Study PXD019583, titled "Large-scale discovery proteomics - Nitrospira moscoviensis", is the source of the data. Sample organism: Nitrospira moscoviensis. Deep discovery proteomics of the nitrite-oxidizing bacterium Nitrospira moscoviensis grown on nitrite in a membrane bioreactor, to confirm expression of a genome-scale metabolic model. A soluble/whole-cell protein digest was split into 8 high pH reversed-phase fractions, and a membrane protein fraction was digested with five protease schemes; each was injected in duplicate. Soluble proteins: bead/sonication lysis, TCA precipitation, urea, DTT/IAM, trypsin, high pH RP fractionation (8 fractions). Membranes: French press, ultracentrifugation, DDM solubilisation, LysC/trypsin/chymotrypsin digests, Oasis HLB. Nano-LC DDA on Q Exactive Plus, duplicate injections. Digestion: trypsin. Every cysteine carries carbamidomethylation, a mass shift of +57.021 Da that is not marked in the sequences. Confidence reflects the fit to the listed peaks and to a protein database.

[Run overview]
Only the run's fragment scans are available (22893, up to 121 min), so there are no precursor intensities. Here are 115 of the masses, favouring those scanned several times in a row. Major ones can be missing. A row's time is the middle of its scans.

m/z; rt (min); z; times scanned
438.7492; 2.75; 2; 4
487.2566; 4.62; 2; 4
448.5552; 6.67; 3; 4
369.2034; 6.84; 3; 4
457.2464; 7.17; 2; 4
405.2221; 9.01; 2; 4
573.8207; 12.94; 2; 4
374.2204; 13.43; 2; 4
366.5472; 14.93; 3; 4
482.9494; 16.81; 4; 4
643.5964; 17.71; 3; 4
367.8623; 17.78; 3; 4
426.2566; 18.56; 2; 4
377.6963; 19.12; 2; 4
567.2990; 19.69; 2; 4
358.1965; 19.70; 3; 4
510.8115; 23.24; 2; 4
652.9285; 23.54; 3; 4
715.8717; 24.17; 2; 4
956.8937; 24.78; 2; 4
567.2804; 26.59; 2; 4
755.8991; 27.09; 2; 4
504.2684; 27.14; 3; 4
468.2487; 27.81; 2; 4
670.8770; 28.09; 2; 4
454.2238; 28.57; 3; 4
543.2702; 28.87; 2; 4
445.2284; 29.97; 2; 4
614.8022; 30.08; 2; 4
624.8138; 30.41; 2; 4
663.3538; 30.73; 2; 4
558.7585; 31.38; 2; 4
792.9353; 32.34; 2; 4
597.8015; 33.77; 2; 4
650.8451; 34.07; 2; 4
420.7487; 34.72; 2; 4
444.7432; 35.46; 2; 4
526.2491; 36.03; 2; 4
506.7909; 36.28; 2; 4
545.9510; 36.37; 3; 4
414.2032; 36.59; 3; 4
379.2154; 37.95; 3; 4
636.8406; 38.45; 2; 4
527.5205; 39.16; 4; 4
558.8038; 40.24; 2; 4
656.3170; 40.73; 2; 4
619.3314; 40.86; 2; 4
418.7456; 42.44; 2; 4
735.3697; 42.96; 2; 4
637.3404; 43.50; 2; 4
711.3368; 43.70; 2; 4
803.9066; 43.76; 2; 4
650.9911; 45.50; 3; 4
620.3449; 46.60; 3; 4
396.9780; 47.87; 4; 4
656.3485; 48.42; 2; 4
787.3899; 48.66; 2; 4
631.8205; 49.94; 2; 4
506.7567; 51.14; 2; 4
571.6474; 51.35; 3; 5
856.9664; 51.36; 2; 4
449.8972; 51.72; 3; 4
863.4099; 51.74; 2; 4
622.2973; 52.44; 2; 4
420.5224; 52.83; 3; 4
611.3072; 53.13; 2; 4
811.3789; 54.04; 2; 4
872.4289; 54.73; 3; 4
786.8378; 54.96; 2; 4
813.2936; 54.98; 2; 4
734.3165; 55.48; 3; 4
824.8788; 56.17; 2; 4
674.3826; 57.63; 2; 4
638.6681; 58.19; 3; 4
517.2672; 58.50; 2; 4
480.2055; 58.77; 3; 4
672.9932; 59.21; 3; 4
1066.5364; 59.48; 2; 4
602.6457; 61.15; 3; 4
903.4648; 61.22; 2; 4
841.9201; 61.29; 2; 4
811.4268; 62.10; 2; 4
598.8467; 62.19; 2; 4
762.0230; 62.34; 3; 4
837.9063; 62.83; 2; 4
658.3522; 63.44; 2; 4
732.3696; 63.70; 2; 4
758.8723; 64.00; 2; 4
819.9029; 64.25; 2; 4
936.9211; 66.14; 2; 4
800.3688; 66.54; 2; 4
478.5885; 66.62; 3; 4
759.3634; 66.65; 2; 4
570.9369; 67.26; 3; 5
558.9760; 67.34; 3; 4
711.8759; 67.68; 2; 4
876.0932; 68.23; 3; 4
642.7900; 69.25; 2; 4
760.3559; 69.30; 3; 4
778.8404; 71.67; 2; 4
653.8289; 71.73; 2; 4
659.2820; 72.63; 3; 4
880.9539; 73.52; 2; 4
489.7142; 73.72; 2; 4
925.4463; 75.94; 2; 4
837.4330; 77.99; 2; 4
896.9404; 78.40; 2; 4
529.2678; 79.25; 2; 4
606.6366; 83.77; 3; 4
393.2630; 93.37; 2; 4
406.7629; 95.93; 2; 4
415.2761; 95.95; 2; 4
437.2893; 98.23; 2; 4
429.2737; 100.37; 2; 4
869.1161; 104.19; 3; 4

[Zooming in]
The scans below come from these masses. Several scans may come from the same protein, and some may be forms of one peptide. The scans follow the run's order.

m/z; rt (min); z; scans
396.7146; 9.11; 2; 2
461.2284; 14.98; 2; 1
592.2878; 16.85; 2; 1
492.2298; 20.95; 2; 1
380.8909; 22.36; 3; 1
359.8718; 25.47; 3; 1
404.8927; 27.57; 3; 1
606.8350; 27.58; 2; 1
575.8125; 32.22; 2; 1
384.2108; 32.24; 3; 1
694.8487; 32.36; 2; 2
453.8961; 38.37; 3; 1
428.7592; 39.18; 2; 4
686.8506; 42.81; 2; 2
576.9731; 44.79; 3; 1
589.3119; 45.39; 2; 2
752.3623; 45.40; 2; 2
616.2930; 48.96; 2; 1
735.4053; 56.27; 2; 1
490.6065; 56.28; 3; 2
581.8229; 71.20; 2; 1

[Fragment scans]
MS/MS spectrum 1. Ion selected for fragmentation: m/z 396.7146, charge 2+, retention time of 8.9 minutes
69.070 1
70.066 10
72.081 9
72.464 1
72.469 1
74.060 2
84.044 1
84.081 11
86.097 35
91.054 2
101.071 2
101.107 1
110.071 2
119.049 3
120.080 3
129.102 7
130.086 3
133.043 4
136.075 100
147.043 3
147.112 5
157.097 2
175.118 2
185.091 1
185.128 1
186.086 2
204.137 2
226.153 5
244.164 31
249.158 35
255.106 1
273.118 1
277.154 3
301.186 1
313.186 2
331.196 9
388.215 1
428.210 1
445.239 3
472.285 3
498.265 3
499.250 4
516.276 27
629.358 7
Peak assignments:
  147.112 y1
  244.164 y2
  331.196 y3
  445.239 y4
  516.276 y5
  629.358 y6
  277.154 b2
  129.102 y1-H2O
  130.086 y1-NH3
  226.153 y2-H2O
  313.186 y3-H2O
  428.210 y4-NH3
  498.265 y5-H2O
  499.250 y5-NH3
  249.158 a2
  157.097 internal SP-CO
  185.091 internal SP
  185.128 internal IA
  186.086 internal AN
  255.106 internal ANS-H2O
  273.118 internal ANS
  70.066 imm(P)
  84.081 imm(K-NH3)
  86.097 imm(L/I)
  101.107 imm(K)
  136.075 imm(Y)
Peptide: YIANSPK
Est. probability: 0.98
Source protein: Putative peptidase (tldD, A0A0K2GAC9)

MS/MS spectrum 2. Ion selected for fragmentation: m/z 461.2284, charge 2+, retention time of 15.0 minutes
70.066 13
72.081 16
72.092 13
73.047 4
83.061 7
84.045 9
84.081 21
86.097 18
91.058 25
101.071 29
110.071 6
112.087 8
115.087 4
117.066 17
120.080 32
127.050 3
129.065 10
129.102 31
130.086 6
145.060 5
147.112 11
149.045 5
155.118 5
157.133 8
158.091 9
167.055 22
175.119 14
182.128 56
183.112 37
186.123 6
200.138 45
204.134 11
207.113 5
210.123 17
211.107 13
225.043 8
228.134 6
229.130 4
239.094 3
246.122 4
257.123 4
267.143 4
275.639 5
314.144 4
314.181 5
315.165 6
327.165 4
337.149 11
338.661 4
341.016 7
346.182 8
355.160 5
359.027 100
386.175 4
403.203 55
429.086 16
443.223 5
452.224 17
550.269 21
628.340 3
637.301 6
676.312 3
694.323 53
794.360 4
Peak assignments:
  175.119 y1
  346.182 y4
  403.203 y5
  550.269 y6
  275.639 y6++
  637.301 y7
  694.323 y8
  228.134 b2
  158.091 y1-NH3
  386.175 y5-NH3
  676.312 y8-H2O
  338.661 y8-H2O++
  210.123 b2-H2O
  211.107 b2-NH3
  267.143 b3-H2O
  355.160 b4-NH3
  101.071 a1
  200.138 a2
  452.224 precursor-H2O++
  72.081 imm(V)
  84.045 imm(Q-NH3)
  112.087 imm(R-NH3)
  120.080 imm(F)
Peptide: QVGSFGGGGR
Est. probability: 0.99
Source protein: Putative peptidase (tldD, A0A0K2GAC9)

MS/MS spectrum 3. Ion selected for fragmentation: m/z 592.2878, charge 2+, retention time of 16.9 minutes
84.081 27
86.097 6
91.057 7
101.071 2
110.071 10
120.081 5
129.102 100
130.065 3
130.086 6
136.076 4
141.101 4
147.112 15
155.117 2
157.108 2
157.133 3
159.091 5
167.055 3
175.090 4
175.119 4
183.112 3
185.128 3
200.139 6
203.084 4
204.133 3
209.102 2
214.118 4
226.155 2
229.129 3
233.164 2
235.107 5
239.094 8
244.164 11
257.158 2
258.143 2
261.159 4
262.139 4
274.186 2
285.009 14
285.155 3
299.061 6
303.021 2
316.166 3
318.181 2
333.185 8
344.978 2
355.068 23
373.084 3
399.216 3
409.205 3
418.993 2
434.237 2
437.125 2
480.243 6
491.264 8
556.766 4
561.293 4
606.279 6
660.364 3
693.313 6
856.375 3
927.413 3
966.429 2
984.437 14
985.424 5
Peak assignments:
  147.112 y1
  333.185 y2
  434.237 y3
  606.279 y5
  856.375 y7
  927.413 y8
  984.437 y9
  556.766 y10++
  200.139 b2
  257.158 b3
  491.264 b5
  693.313 b7
  129.102 y1-H2O
  130.086 y1-NH3
  316.166 y2-NH3
  966.429 y9-H2O
  183.112 b2-NH3
  84.081 imm(K-NH3)
  136.076 imm(Y)
  159.091 imm(W)
Peptide: AKGAYSN(deam)GTWK
Est. probability: 0.95
Source protein: Putative nitrite oxidoreductase, membrane subunit (NITMOv2_0740, A0A0K2G877)

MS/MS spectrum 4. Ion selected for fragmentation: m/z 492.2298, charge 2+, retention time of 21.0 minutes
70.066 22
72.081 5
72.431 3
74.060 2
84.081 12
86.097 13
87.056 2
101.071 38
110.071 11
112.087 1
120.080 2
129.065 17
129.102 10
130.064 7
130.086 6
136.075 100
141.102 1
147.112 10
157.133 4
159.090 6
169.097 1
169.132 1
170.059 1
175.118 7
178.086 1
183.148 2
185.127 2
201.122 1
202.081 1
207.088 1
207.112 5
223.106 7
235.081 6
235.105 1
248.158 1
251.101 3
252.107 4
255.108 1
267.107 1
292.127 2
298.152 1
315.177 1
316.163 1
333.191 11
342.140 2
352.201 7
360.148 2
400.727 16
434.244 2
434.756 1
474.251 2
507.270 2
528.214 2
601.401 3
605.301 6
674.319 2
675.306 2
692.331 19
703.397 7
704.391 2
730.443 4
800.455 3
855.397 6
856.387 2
Peak assignments:
  147.112 y1
  333.191 y2
  605.301 y5
  692.331 y6
  855.397 y7
  129.065 b2
  292.127 b3
  129.102 y1-H2O
  130.086 y1-NH3
  316.163 y2-NH3
  674.319 y6-H2O
  675.306 y6-NH3
  101.071 a2
  202.081 internal SN
  207.112 internal AY-CO
  223.106 internal YS-CO
  235.105 internal AY
  251.101 internal YS
  360.148 internal SNGT
  74.060 imm(T)
  84.081 imm(K-NH3)
  87.056 imm(N)
  136.075 imm(Y)
  159.090 imm(W)
Peptide: GAYSNGTWK
Est. probability: 0.99
Source protein: Putative nitrite oxidoreductase, membrane subunit (NITMOv2_0740, A0A0K2G877)

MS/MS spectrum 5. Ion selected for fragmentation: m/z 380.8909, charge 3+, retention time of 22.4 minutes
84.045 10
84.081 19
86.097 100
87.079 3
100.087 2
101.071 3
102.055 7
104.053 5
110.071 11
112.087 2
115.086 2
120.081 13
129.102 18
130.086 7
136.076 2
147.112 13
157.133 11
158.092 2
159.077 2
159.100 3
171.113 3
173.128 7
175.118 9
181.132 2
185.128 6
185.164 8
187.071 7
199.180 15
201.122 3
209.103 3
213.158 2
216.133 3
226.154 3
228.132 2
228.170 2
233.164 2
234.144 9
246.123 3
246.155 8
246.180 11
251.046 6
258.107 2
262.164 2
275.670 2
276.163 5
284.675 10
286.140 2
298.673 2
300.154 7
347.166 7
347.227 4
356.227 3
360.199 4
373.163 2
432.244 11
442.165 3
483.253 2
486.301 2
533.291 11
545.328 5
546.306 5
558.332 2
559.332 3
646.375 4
Peak assignments:
  147.112 y1
  246.180 y2
  432.244 y4
  545.328 y5
  226.154 b2
  483.253 b4
  298.673 b5++
  129.102 y1-H2O
  130.086 y1-NH3
  228.170 y2-H2O
  286.140 internal GEV
  300.154 internal LGE
  84.045 imm(E-H2O)
  84.081 imm(K-NH3)
  86.097 imm(L/I)
  101.071 imm(Q)
  102.055 imm(E)
Peptide: PKQELLGEVK
Est. probability: 0.99
Source protein: RNA polymerase sigma factor SigA (rpoD, A0A0K2G9K6)

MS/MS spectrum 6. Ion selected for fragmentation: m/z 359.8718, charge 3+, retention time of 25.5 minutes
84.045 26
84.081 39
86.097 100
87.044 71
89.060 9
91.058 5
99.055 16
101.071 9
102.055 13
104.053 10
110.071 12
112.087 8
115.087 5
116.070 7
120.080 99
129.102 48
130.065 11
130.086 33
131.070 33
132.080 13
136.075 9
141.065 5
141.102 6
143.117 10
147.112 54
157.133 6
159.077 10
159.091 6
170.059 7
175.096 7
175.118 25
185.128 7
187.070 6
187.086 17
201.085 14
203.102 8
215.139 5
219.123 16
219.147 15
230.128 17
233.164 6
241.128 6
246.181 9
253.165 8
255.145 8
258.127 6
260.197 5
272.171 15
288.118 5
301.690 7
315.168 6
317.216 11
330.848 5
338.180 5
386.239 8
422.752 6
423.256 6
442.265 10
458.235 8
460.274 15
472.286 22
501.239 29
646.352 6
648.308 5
Peak assignments:
  147.112 y1
  246.181 y2
  317.216 y3
  501.239 b4
  648.308 b5
  129.102 y1-H2O
  130.086 y1-NH3
  241.128 b2-NH3
  84.045 imm(Q-NH3)
  84.081 imm(K-NH3)
  86.097 imm(L/I)
  101.071 imm(Q)
  112.087 imm(R-NH3)
  120.080 imm(F)
Peptide: TRQDFLAVK
Est. probability: 0.99
Source protein: RNA polymerase sigma factor SigA (rpoD, A0A0K2G9K6)

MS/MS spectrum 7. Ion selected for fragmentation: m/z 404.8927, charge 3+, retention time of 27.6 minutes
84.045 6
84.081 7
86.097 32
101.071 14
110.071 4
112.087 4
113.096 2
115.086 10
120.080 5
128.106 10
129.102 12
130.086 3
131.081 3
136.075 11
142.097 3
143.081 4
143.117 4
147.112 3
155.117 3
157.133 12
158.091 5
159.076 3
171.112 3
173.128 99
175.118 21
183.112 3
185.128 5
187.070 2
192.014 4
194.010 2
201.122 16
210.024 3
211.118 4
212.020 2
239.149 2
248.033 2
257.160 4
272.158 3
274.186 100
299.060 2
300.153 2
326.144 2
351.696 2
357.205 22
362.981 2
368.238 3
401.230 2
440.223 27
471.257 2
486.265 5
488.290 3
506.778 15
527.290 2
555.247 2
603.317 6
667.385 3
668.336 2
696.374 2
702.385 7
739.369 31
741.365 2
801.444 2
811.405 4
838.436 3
Peak assignments:
  175.118 y1
  274.186 y2
  486.265 y4
  357.205 y6++
  471.257 y8++
  506.778 y9++
  201.122 b2
  272.158 b3
  158.091 y1-NH3
  257.160 y2-NH3
  696.374 y6-NH3
  811.405 y7-NH3
  183.112 b2-H2O
  173.128 a2
  143.117 internal VA-CO
  157.133 internal AL-CO
  159.076 internal DA-CO
  171.112 internal VA
  185.128 internal AL
  187.070 internal DA
  300.153 internal ALD
  440.223 internal DARP
  86.097 imm(L/I)
  112.087 imm(R-NH3)
Peptide: TVALDARPDVR
Est. probability: 0.99
Source protein: Putative Outer membrane protein TolC (NITMOv2_2412, A0A0K2GDZ7)

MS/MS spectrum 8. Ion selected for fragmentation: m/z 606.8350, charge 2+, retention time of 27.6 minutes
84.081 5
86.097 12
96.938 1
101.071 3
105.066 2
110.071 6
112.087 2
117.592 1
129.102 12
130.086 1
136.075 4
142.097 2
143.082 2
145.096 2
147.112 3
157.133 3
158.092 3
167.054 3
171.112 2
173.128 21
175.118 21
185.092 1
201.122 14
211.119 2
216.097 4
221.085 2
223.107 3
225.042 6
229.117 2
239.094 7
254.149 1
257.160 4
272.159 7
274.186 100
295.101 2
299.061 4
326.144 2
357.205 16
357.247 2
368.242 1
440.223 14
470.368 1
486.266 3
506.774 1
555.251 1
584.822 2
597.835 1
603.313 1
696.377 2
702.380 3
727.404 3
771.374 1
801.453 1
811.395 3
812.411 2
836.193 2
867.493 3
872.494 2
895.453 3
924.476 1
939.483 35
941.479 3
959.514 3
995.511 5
Same neutral mass as scan 7, at another charge and at about the same time. Shared peaks include scan 7's b2, b3, y1, y2, y4, y6++ and y9++.
Peak assignments:
  175.118 y1
  274.186 y2
  486.266 y4
  357.205 y6++
  506.774 y9++
  201.122 b2
  272.159 b3
  727.404 b7
  939.483 b9
  158.092 y1-NH3
  257.160 y2-NH3
  696.377 y6-NH3
  811.395 y7-NH3
  254.149 b3-H2O
  173.128 a2
  597.835 precursor-H2O++
  171.112 internal VA
  229.117 internal LD
  440.223 internal DARP
  86.097 imm(L/I)
  112.087 imm(R-NH3)
Peptide: TVALDARPDVR
Est. probability: 0.99
Source protein: Putative Outer membrane protein TolC (NITMOv2_2412, A0A0K2GDZ7)

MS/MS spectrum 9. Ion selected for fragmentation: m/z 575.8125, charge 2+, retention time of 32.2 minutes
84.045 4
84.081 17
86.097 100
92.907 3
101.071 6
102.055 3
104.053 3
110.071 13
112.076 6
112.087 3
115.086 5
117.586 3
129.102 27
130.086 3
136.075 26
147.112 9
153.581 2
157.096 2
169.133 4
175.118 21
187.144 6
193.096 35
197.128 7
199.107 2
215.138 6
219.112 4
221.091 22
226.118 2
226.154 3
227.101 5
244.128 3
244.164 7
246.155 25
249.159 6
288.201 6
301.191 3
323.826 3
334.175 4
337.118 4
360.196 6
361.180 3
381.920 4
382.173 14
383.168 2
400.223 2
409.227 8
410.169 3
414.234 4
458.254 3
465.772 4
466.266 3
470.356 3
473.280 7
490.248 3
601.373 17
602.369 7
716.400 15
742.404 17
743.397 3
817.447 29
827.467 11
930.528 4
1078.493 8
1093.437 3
Peak assignments:
  175.118 y1
  246.155 y2
  360.196 y3
  473.280 y4
  601.373 y5
  301.191 y5++
  716.400 y6
  817.447 y7
  409.227 y7++
  930.528 y8
  465.772 y8++
  221.091 b2
  334.175 b3
  400.223 y7-H2O++
  193.096 a2
  187.144 internal IT-CO
  197.128 internal IT-H2O
  215.138 internal IT
  244.128 internal DK
  458.254 internal ITDK
  84.081 imm(K-NH3)
  86.097 imm(L/I)
  112.087 imm(R-NH3)
  136.075 imm(Y)
Peptide: GYITDKLNAR
Est. probability: 0.99
Source protein: Putative peptidase (tldD, A0A0K2GAC9)

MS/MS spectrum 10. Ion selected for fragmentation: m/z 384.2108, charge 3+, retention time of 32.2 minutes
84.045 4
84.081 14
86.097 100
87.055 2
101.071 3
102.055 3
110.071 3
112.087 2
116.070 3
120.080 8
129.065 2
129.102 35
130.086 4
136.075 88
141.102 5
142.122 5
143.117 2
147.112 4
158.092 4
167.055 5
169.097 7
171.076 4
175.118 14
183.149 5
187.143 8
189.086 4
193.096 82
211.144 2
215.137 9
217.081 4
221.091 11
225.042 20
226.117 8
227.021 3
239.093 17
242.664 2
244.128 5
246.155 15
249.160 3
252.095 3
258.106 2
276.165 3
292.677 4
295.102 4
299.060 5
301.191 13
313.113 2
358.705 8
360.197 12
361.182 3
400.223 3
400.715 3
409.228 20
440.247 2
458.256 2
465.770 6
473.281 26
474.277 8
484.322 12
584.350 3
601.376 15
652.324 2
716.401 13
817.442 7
The same neutral mass as scan 9, at another charge and at about the same time. Shared peaks include scan 9's y3, y4, y5, y5++, y6, y7, y7++ and y8++.
Peak assignments:
  175.118 y1
  246.155 y2
  360.197 y3
  473.281 y4
  601.376 y5
  301.191 y5++
  716.401 y6
  358.705 y6++
  817.442 y7
  409.228 y7++
  465.770 y8++
  221.091 b2
  158.092 y1-NH3
  584.350 y5-NH3
  292.677 y5-NH3++
  400.223 y7-H2O++
  400.715 y7-NH3++
  193.096 a2
  187.143 internal IT-CO
  189.086 internal TD-CO
  215.137 internal IT
  217.081 internal TD
  244.128 internal DK
  458.256 internal ITDK
  84.081 imm(K-NH3)
  86.097 imm(L/I)
  87.055 imm(N)
  112.087 imm(R-NH3)
  136.075 imm(Y)
Peptide: GYITDKLNAR
Est. probability: 0.99
Source protein: Putative peptidase (tldD, A0A0K2GAC9)

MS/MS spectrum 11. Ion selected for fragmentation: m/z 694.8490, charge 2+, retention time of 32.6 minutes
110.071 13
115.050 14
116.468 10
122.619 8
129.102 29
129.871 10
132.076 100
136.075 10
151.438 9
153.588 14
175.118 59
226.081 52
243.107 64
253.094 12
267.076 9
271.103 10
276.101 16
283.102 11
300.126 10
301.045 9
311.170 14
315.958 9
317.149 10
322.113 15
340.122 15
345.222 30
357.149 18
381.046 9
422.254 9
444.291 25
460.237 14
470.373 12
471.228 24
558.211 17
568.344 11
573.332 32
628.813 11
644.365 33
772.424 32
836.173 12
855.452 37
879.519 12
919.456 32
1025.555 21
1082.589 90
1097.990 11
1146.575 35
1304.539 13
Peak assignments:
  175.118 y1
  345.222 y3
  444.291 y4
  573.332 y5
  644.365 y6
  772.424 y7
  919.456 y8
  460.237 y8++
  1146.575 y11
  243.107 b2
  300.126 b3
  357.149 b4
  1082.589 y11-CH4SO
  628.813 y12-H2O++
  226.081 b2-NH3
  283.102 b3-NH3
  340.122 b4-NH3
  115.050 internal GG
  276.101 internal M(ox)Q
Peptide: NQGGIM(ox)QAEVAVR
Est. probability: 0.99
Source protein: Putative Outer membrane protein TolC (NITMOv2_2412, A0A0K2GDZ7)

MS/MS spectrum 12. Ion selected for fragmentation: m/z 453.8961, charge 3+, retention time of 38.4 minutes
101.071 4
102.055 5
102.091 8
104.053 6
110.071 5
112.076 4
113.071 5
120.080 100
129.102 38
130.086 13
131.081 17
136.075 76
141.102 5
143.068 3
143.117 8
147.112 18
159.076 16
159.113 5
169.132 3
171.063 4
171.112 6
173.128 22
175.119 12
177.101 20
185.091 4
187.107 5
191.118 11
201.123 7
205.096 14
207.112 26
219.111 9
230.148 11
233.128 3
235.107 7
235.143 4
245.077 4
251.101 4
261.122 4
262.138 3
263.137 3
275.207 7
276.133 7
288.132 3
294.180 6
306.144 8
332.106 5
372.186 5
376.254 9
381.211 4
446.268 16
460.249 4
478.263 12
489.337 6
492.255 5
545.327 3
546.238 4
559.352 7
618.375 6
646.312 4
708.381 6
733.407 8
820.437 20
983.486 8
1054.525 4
Peak assignments:
  147.112 y1
  275.207 y2
  376.254 y3
  489.337 y4
  618.375 y5
  733.407 y6
  820.437 y7
  492.255 y8++
  1054.525 y9
  159.076 b2
  306.144 b3
  129.102 y1-H2O
  130.086 y1-NH3
  288.132 b3-H2O
  131.081 a2
  177.101 internal GF-CO
  191.118 internal FA-CO
  205.096 internal GF
  207.112 internal AY-CO
  219.111 internal FA
  230.148 internal TK
  235.107 internal AY
  245.077 internal DE
  251.101 internal YS
  276.133 internal GFA
  332.106 internal SDE
  102.055 imm(E)
  120.080 imm(F)
  136.075 imm(Y)
Peptide: TGFAYSDELTKK
Est. probability: 0.99
Source protein: Putative peptidase (tldD, A0A0K2GAC9)

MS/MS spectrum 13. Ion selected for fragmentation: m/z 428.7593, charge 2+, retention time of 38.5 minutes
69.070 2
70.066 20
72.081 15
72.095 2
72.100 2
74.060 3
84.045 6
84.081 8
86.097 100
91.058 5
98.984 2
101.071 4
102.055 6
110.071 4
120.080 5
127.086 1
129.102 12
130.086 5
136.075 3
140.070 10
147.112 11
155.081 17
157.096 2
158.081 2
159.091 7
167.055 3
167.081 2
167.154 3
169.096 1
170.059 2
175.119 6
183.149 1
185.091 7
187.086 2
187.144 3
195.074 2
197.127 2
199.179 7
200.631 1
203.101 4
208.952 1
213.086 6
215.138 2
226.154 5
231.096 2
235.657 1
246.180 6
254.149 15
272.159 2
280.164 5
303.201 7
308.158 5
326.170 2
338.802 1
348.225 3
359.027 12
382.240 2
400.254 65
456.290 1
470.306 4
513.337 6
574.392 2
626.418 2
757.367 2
Peak assignments:
  147.112 y1
  246.180 y2
  303.201 y3
  400.254 y4
  200.631 y4++
  513.337 y5
  626.418 y6
  231.096 b2
  129.102 y1-H2O
  130.086 y1-NH3
  382.240 y4-H2O
  213.086 b2-H2O
  326.170 b3-H2O
  102.055 a1
  203.101 a2
  127.086 internal PG-CO
  155.081 internal PG
  157.096 internal GV
  187.144 internal TL-CO
  197.127 internal TL-H2O
  215.138 internal TL
  254.149 internal PGV
  70.066 imm(P)
  72.081 imm(V)
  74.060 imm(T)
  84.045 imm(E-H2O)
  84.081 imm(K-NH3)
  86.097 imm(L/I)
Peptide: ETLIPGVK
Est. probability: 0.99
Source protein: Iron-sulfur cluster carrier protein (mrp, A0A0K2GD16)

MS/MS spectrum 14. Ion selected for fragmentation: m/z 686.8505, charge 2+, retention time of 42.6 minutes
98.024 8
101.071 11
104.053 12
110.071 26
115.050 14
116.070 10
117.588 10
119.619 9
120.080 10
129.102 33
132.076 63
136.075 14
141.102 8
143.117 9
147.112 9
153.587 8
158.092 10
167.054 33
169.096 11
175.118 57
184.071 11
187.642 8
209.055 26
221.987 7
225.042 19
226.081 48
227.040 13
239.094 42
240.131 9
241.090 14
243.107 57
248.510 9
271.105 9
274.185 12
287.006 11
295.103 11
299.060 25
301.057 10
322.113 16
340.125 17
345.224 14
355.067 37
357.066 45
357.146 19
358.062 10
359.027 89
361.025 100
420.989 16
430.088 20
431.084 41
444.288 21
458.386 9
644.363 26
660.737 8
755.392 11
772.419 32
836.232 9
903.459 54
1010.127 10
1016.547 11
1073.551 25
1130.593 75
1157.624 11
Against scan 11, the neutral mass is about 16.00 Da lighter. The peaks in common include scan 11's b2, b4, y1, y3, y4, y6 and y7. Shifted by that mass: scan 11's y8 to 903.459, y11 to 1130.593.
Peak assignments:
  175.118 y1
  274.185 y2
  345.224 y3
  444.288 y4
  644.363 y6
  772.419 y7
  903.459 y8
  1016.547 y9
  1073.551 y10
  1130.593 y11
  243.107 b2
  357.146 b4
  158.092 y1-NH3
  755.392 y7-NH3
  226.081 b2-NH3
  340.125 b4-NH3
  101.071 imm(Q)
  104.053 imm(M)
Peptide: NQGGIMQAEVAVR
Est. probability: 0.99
Source protein: Putative Outer membrane protein TolC (NITMOv2_2412, A0A0K2GDZ7)

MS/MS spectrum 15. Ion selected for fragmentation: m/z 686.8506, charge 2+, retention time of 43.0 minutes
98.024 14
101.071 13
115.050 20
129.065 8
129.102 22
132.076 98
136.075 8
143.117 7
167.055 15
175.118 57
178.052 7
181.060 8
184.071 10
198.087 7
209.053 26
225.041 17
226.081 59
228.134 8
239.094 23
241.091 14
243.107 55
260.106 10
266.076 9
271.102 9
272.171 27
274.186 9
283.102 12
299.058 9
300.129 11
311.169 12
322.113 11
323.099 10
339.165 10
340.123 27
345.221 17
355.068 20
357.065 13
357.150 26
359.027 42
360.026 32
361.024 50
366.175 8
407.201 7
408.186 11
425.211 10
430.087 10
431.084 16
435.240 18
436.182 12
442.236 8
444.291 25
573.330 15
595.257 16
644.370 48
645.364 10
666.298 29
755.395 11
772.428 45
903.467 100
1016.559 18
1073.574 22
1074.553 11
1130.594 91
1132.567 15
Same precursor as scan 14 and at about the same time. Shared peaks include that scan's y3, y4, y6, y7, y8, y9, y10 and y11.
Peak assignments:
  175.118 y1
  274.186 y2
  345.221 y3
  444.291 y4
  573.330 y5
  644.370 y6
  772.428 y7
  903.467 y8
  1016.559 y9
  1073.574 y10
  1130.594 y11
  243.107 b2
  300.129 b3
  357.150 b4
  755.395 y7-NH3
  226.081 b2-NH3
  283.102 b3-NH3
  340.123 b4-NH3
  115.050 internal GG
  228.134 internal GGI
  260.106 internal MQ
  101.071 imm(Q)
Peptide: NQGGIMQAEVAVR
Est. probability: 0.99
Source protein: Putative Outer membrane protein TolC (NITMOv2_2412, A0A0K2GDZ7)

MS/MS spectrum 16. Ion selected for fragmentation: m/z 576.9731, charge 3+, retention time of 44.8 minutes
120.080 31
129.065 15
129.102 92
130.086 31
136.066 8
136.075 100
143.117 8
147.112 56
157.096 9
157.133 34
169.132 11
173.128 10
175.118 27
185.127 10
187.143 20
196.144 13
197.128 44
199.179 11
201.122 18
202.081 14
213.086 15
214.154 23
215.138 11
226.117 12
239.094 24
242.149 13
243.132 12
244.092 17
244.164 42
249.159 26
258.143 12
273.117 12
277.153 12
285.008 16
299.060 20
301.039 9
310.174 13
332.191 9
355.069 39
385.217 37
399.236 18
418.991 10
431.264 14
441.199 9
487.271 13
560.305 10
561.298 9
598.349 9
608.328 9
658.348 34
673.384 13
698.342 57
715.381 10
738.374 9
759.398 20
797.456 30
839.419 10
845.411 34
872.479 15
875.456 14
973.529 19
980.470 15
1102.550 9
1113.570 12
Peak assignments:
  147.112 y1
  561.298 y4
  658.348 y5
  759.398 y6
  872.479 y7
  973.529 y8
  487.271 y8++
  608.328 y10++
  242.149 b2
  129.102 y1-H2O
  130.086 y1-NH3
  258.143 y2-H2O
  738.374 b7-H2O
  839.419 b8-H2O
  214.154 a2
  273.117 internal NSA
Peptide: QINSALETLTPREEK
Est. probability: 0.99
Source protein: RNA polymerase sigma factor SigA (rpoD, A0A0K2G9K6)

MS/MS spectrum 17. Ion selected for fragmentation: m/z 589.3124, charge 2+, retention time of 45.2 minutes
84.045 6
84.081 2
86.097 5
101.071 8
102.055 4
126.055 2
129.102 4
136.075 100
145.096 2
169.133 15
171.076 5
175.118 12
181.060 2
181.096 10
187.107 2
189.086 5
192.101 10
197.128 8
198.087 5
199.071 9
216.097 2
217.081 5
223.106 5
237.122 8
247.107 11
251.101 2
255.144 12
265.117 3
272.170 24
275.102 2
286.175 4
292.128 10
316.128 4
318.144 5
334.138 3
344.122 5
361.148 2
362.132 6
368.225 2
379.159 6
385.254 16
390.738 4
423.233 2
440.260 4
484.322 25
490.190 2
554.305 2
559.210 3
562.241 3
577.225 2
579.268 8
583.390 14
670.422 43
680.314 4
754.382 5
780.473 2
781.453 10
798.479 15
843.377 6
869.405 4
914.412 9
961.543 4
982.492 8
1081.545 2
Peak assignments:
  175.118 y1
  272.170 y2
  385.254 y3
  484.322 y4
  583.390 y5
  670.422 y6
  798.479 y7
  961.543 y8
  217.081 b2
  255.144 y2-NH3
  368.225 y3-NH3
  780.473 y7-H2O
  781.453 y7-NH3
  390.738 y7-H2O++
  199.071 b2-H2O
  362.132 b3-H2O
  490.190 b4-H2O
  577.225 b5-H2O
  102.055 a1
  189.086 a2
  187.107 internal SV
  198.087 internal QS-H2O
  216.097 internal QS
  223.106 internal SY-CO
  251.101 internal SY
  286.175 internal SVV
  292.128 internal YQ
  361.148 internal SYQ-H2O
  379.159 internal SYQ
  84.045 imm(E-H2O)
  86.097 imm(L/I)
  101.071 imm(Q)
  136.075 imm(Y)
Peptide: ESYQSVVLPR
Est. probability: 0.99
Source protein: Putative peptidase (tldD, A0A0K2GAC9)
Likely interfering peptide: YTAYTPCFR/2 at m/z 589.77, with b2 265.117, y4 579.268, y5 680.314, y6 843.377, y7 914.412

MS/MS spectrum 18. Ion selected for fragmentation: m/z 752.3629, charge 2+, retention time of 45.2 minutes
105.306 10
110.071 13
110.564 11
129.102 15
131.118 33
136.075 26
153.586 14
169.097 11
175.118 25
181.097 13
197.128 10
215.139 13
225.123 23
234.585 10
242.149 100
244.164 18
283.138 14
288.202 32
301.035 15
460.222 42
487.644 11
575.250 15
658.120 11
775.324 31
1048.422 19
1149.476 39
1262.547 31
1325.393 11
Peak assignments:
  175.118 y1
  460.222 y4
  575.250 y5
  775.324 y7
  1048.422 y9
  1149.476 y10
  1262.547 y11
  242.149 b2
  225.123 b2-NH3
  197.128 internal IT-H2O
  215.139 internal IT
Peptide: LQITCIAEDNGNR
Est. probability: 0.99
Source protein: Putative peptidase (tldD, A0A0K2GAC9)

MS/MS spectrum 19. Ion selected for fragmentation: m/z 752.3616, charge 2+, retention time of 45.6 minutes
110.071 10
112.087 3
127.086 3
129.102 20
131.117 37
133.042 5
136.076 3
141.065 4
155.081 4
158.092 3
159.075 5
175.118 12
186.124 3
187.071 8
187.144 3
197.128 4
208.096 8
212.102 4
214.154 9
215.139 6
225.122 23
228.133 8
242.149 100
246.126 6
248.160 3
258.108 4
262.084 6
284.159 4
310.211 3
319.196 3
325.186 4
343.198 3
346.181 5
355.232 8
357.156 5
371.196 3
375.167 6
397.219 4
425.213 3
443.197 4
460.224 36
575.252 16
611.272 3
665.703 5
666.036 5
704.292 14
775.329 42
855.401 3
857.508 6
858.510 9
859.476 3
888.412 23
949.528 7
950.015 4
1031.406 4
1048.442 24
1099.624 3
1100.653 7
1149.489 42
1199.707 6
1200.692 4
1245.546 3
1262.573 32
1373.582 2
Same precursor as scan 18 and at about the same time. Recurring here: that scan's b2, y1, y4, y5, y7, y9, y10 and y11.
Peak assignments:
  175.118 y1
  346.181 y3
  460.224 y4
  575.252 y5
  704.292 y6
  775.329 y7
  888.412 y8
  1048.442 y9
  1149.489 y10
  1262.573 y11
  242.149 b2
  355.232 b3
  158.092 y1-NH3
  443.197 y4-NH3
  1245.546 y11-NH3
  225.122 b2-NH3
  214.154 a2
  187.144 internal IT-CO
  197.128 internal IT-H2O
  215.139 internal IT
  262.084 internal TC
  325.186 internal QIT-H2O
  343.198 internal QIT
  357.156 internal ITC-H2O
  375.167 internal ITC
  112.087 imm(R-NH3)
  133.042 imm(C(cam))
Peptide: LQITCIAEDNGNR
Est. probability: 0.99
Source protein: Putative peptidase (tldD, A0A0K2GAC9)

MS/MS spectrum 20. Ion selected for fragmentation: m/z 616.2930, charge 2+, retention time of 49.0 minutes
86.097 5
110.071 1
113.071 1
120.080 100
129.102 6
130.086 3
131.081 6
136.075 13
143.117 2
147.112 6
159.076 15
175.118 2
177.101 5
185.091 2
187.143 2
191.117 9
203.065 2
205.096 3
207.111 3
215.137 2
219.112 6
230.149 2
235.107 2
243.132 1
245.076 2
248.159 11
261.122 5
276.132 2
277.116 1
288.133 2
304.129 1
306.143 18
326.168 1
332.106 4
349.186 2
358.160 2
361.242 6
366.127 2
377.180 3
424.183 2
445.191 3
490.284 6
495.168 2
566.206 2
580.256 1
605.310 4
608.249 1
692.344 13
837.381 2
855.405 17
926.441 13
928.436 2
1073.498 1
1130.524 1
Relative to scan 12, this peptide measures about 128.10 Da lighter. Shared peaks include scan 12's b2, b3 and y1. Moved by the same mass: scan 12's y3 to 248.159 (y2 here), y4 to 361.242 (y3 here), y5 to 490.284 (y4 here), y6 to 605.310 (y5 here), y7 to 692.344 (y6 here).
Peak assignments:
  147.112 y1
  248.159 y2
  361.242 y3
  490.284 y4
  605.310 y5
  692.344 y6
  855.405 y7
  926.441 y8
  1130.524 y10
  159.076 b2
  306.143 b3
  377.180 b4
  129.102 y1-H2O
  130.086 y1-NH3
  230.149 y2-H2O
  288.133 b3-H2O
  131.081 a2
  349.186 a4
  177.101 internal GF-CO
  187.143 internal LT-CO
  191.117 internal FA-CO
  203.065 internal SD
  205.096 internal GF
  207.111 internal AY-CO
  215.137 internal LT
  219.112 internal FA
  235.107 internal AY
  243.132 internal EL
  245.076 internal DE
  276.132 internal GFA
  332.106 internal SDE
  358.160 internal DEL
  366.127 internal YSD
  445.191 internal SDEL
  495.168 internal YSDE
  86.097 imm(L/I)
  120.080 imm(F)
  136.075 imm(Y)
Peptide: TGFAYSDELTK
Est. probability: 0.99
Source protein: Putative peptidase (tldD, A0A0K2GAC9)

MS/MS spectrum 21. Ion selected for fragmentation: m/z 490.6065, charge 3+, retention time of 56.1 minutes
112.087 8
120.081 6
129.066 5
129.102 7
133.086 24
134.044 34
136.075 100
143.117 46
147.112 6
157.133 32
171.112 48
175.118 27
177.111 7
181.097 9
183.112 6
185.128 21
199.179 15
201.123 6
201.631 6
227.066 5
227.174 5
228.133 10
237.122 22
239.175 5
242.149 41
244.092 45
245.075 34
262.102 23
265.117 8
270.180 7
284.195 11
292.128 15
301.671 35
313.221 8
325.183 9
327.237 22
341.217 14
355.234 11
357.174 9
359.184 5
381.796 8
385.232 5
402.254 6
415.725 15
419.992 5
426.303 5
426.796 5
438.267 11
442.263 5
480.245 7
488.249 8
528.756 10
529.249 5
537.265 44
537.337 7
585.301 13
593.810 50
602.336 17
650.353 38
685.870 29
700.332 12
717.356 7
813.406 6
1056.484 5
Peak assignments:
  175.118 y1
  402.254 y3
  201.631 y3++
  602.336 y5
  301.671 y5++
  717.356 y6
  359.184 y6++
  415.725 y7++
  480.245 y8++
  537.265 y9++
  593.810 y10++
  650.353 y11++
  685.870 y12++
  171.112 b2
  284.195 b3
  385.232 y3-NH3
  700.332 y6-NH3
  528.756 y9-NH3++
  143.117 a2
  157.133 internal AL-CO
  185.128 internal AL
  199.179 internal LL-CO
  227.174 internal LL
  228.133 internal LN
  244.092 internal NE
  341.217 internal LLN
  357.174 internal LNE
  112.087 imm(R-NH3)
Peptide: VALLNEIDAEARR
Est. probability: 0.99
Source protein: Putative peptidase (tldD, A0A0K2GAC9)

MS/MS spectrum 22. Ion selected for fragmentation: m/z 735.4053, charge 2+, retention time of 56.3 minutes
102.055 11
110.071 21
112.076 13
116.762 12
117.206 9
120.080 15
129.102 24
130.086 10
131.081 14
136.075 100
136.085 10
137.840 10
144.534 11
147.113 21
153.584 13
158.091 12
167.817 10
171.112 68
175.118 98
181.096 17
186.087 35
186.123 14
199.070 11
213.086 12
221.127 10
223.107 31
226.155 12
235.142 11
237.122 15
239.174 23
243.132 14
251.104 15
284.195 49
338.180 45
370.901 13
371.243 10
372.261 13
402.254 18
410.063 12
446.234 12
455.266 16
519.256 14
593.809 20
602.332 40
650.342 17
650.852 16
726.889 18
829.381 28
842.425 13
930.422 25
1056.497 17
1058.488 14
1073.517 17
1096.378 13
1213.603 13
The same neutral mass as scan 21, in a different charge state and at about the same time. The peaks in common include scan 21's b2, b3, y1, y3, y5, y10++ and y11++.
Peak assignments:
  175.118 y1
  402.254 y3
  602.332 y5
  1073.517 y9
  593.809 y10++
  650.342 y11++
  171.112 b2
  284.195 b3
  158.091 y1-NH3
  1056.497 y9-NH3
  726.889 precursor-NH3++
  102.055 imm(E)
Peptide: VALLNEIDAEARR
Est. probability: 0.99
Source protein: Putative peptidase (tldD, A0A0K2GAC9)

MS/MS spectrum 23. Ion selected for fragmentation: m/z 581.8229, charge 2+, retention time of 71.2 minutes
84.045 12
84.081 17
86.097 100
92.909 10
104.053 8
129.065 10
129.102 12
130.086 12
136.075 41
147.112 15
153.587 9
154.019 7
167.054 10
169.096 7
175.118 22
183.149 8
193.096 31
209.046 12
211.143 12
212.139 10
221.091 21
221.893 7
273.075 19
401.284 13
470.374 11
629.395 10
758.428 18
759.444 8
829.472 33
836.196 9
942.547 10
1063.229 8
Peak assignments:
  175.118 y1
  401.284 y3
  629.395 y5
  758.428 y6
  829.472 y7
  942.547 y8
  221.091 b2
  193.096 a2
  84.045 imm(E-H2O)
  86.097 imm(L/I)
  136.075 imm(Y)
Peptide: GYIAEIDLIR
Est. probability: 0.99
Source protein: Putative Outer membrane protein TolC (NITMOv2_2412, A0A0K2GDZ7)

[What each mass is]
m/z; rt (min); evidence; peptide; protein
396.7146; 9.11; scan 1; YIANSPK; tldD
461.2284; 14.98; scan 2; QVGSFGGGGR; tldD
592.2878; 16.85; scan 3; AKGAYSN(deam)GTWK; Putative nitrite oxidoreductase, membrane subunit (A0A0K2G877)
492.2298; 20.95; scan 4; GAYSNGTWK; Putative nitrite oxidoreductase, membrane subunit (A0A0K2G877)
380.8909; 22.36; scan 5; PKQELLGEVK; rpoD
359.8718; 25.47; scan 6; TRQDFLAVK; rpoD
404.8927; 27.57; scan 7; TVALDARPDVR; Putative Outer membrane protein TolC (A0A0K2GDZ7)
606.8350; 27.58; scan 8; TVALDARPDVR; Putative Outer membrane protein TolC (A0A0K2GDZ7)
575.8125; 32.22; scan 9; GYITDKLNAR; tldD
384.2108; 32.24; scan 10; GYITDKLNAR; tldD
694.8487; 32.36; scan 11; NQGGIM(ox)QAEVAVR; Putative Outer membrane protein TolC (A0A0K2GDZ7)
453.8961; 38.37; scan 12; TGFAYSDELTKK; tldD
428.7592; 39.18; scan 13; ETLIPGVK; mrp
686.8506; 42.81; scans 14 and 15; NQGGIMQAEVAVR; Putative Outer membrane protein TolC (A0A0K2GDZ7)
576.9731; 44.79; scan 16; QINSALETLTPREEK; rpoD
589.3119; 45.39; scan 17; ESYQSVVLPR; tldD
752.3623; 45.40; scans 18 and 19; LQITCIAEDNGNR; tldD
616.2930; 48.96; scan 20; TGFAYSDELTK; tldD
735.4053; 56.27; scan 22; VALLNEIDAEARR; tldD
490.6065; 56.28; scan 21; VALLNEIDAEARR; tldD
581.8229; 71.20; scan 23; GYIAEIDLIR; Putative Outer membrane protein TolC (A0A0K2GDZ7)

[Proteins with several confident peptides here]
- Scans 1, 2, 9, 10, 12, 17, 18, 19, 20, 21 and 22: 8 peptides of Putative peptidase (tldD, A0A0K2GAC9). These scans cover residues 90-101, 112-118, 151-163, 201-223, 343-352 and 365-374 of its 494 residues.
- Scans 3 and 4: 2 peptides of Putative nitrite oxidoreductase, membrane subunit (NITMOv2_0740, A0A0K2G877). These scans cover residues 175-185 of its 279 residues.
- Scans 5, 6 and 16: 3 peptides of RNA polymerase sigma factor SigA (rpoD, A0A0K2G9K6). These scans cover residues 2-11, 302-310 and 534-548 of its 605 residues.
- Scans 7, 8, 11, 14, 15 and 23: 3 peptides of Putative Outer membrane protein TolC (NITMOv2_2412, A0A0K2GDZ7). These scans cover residues 194-203, 261-271 and 329-341 of its 442 residues.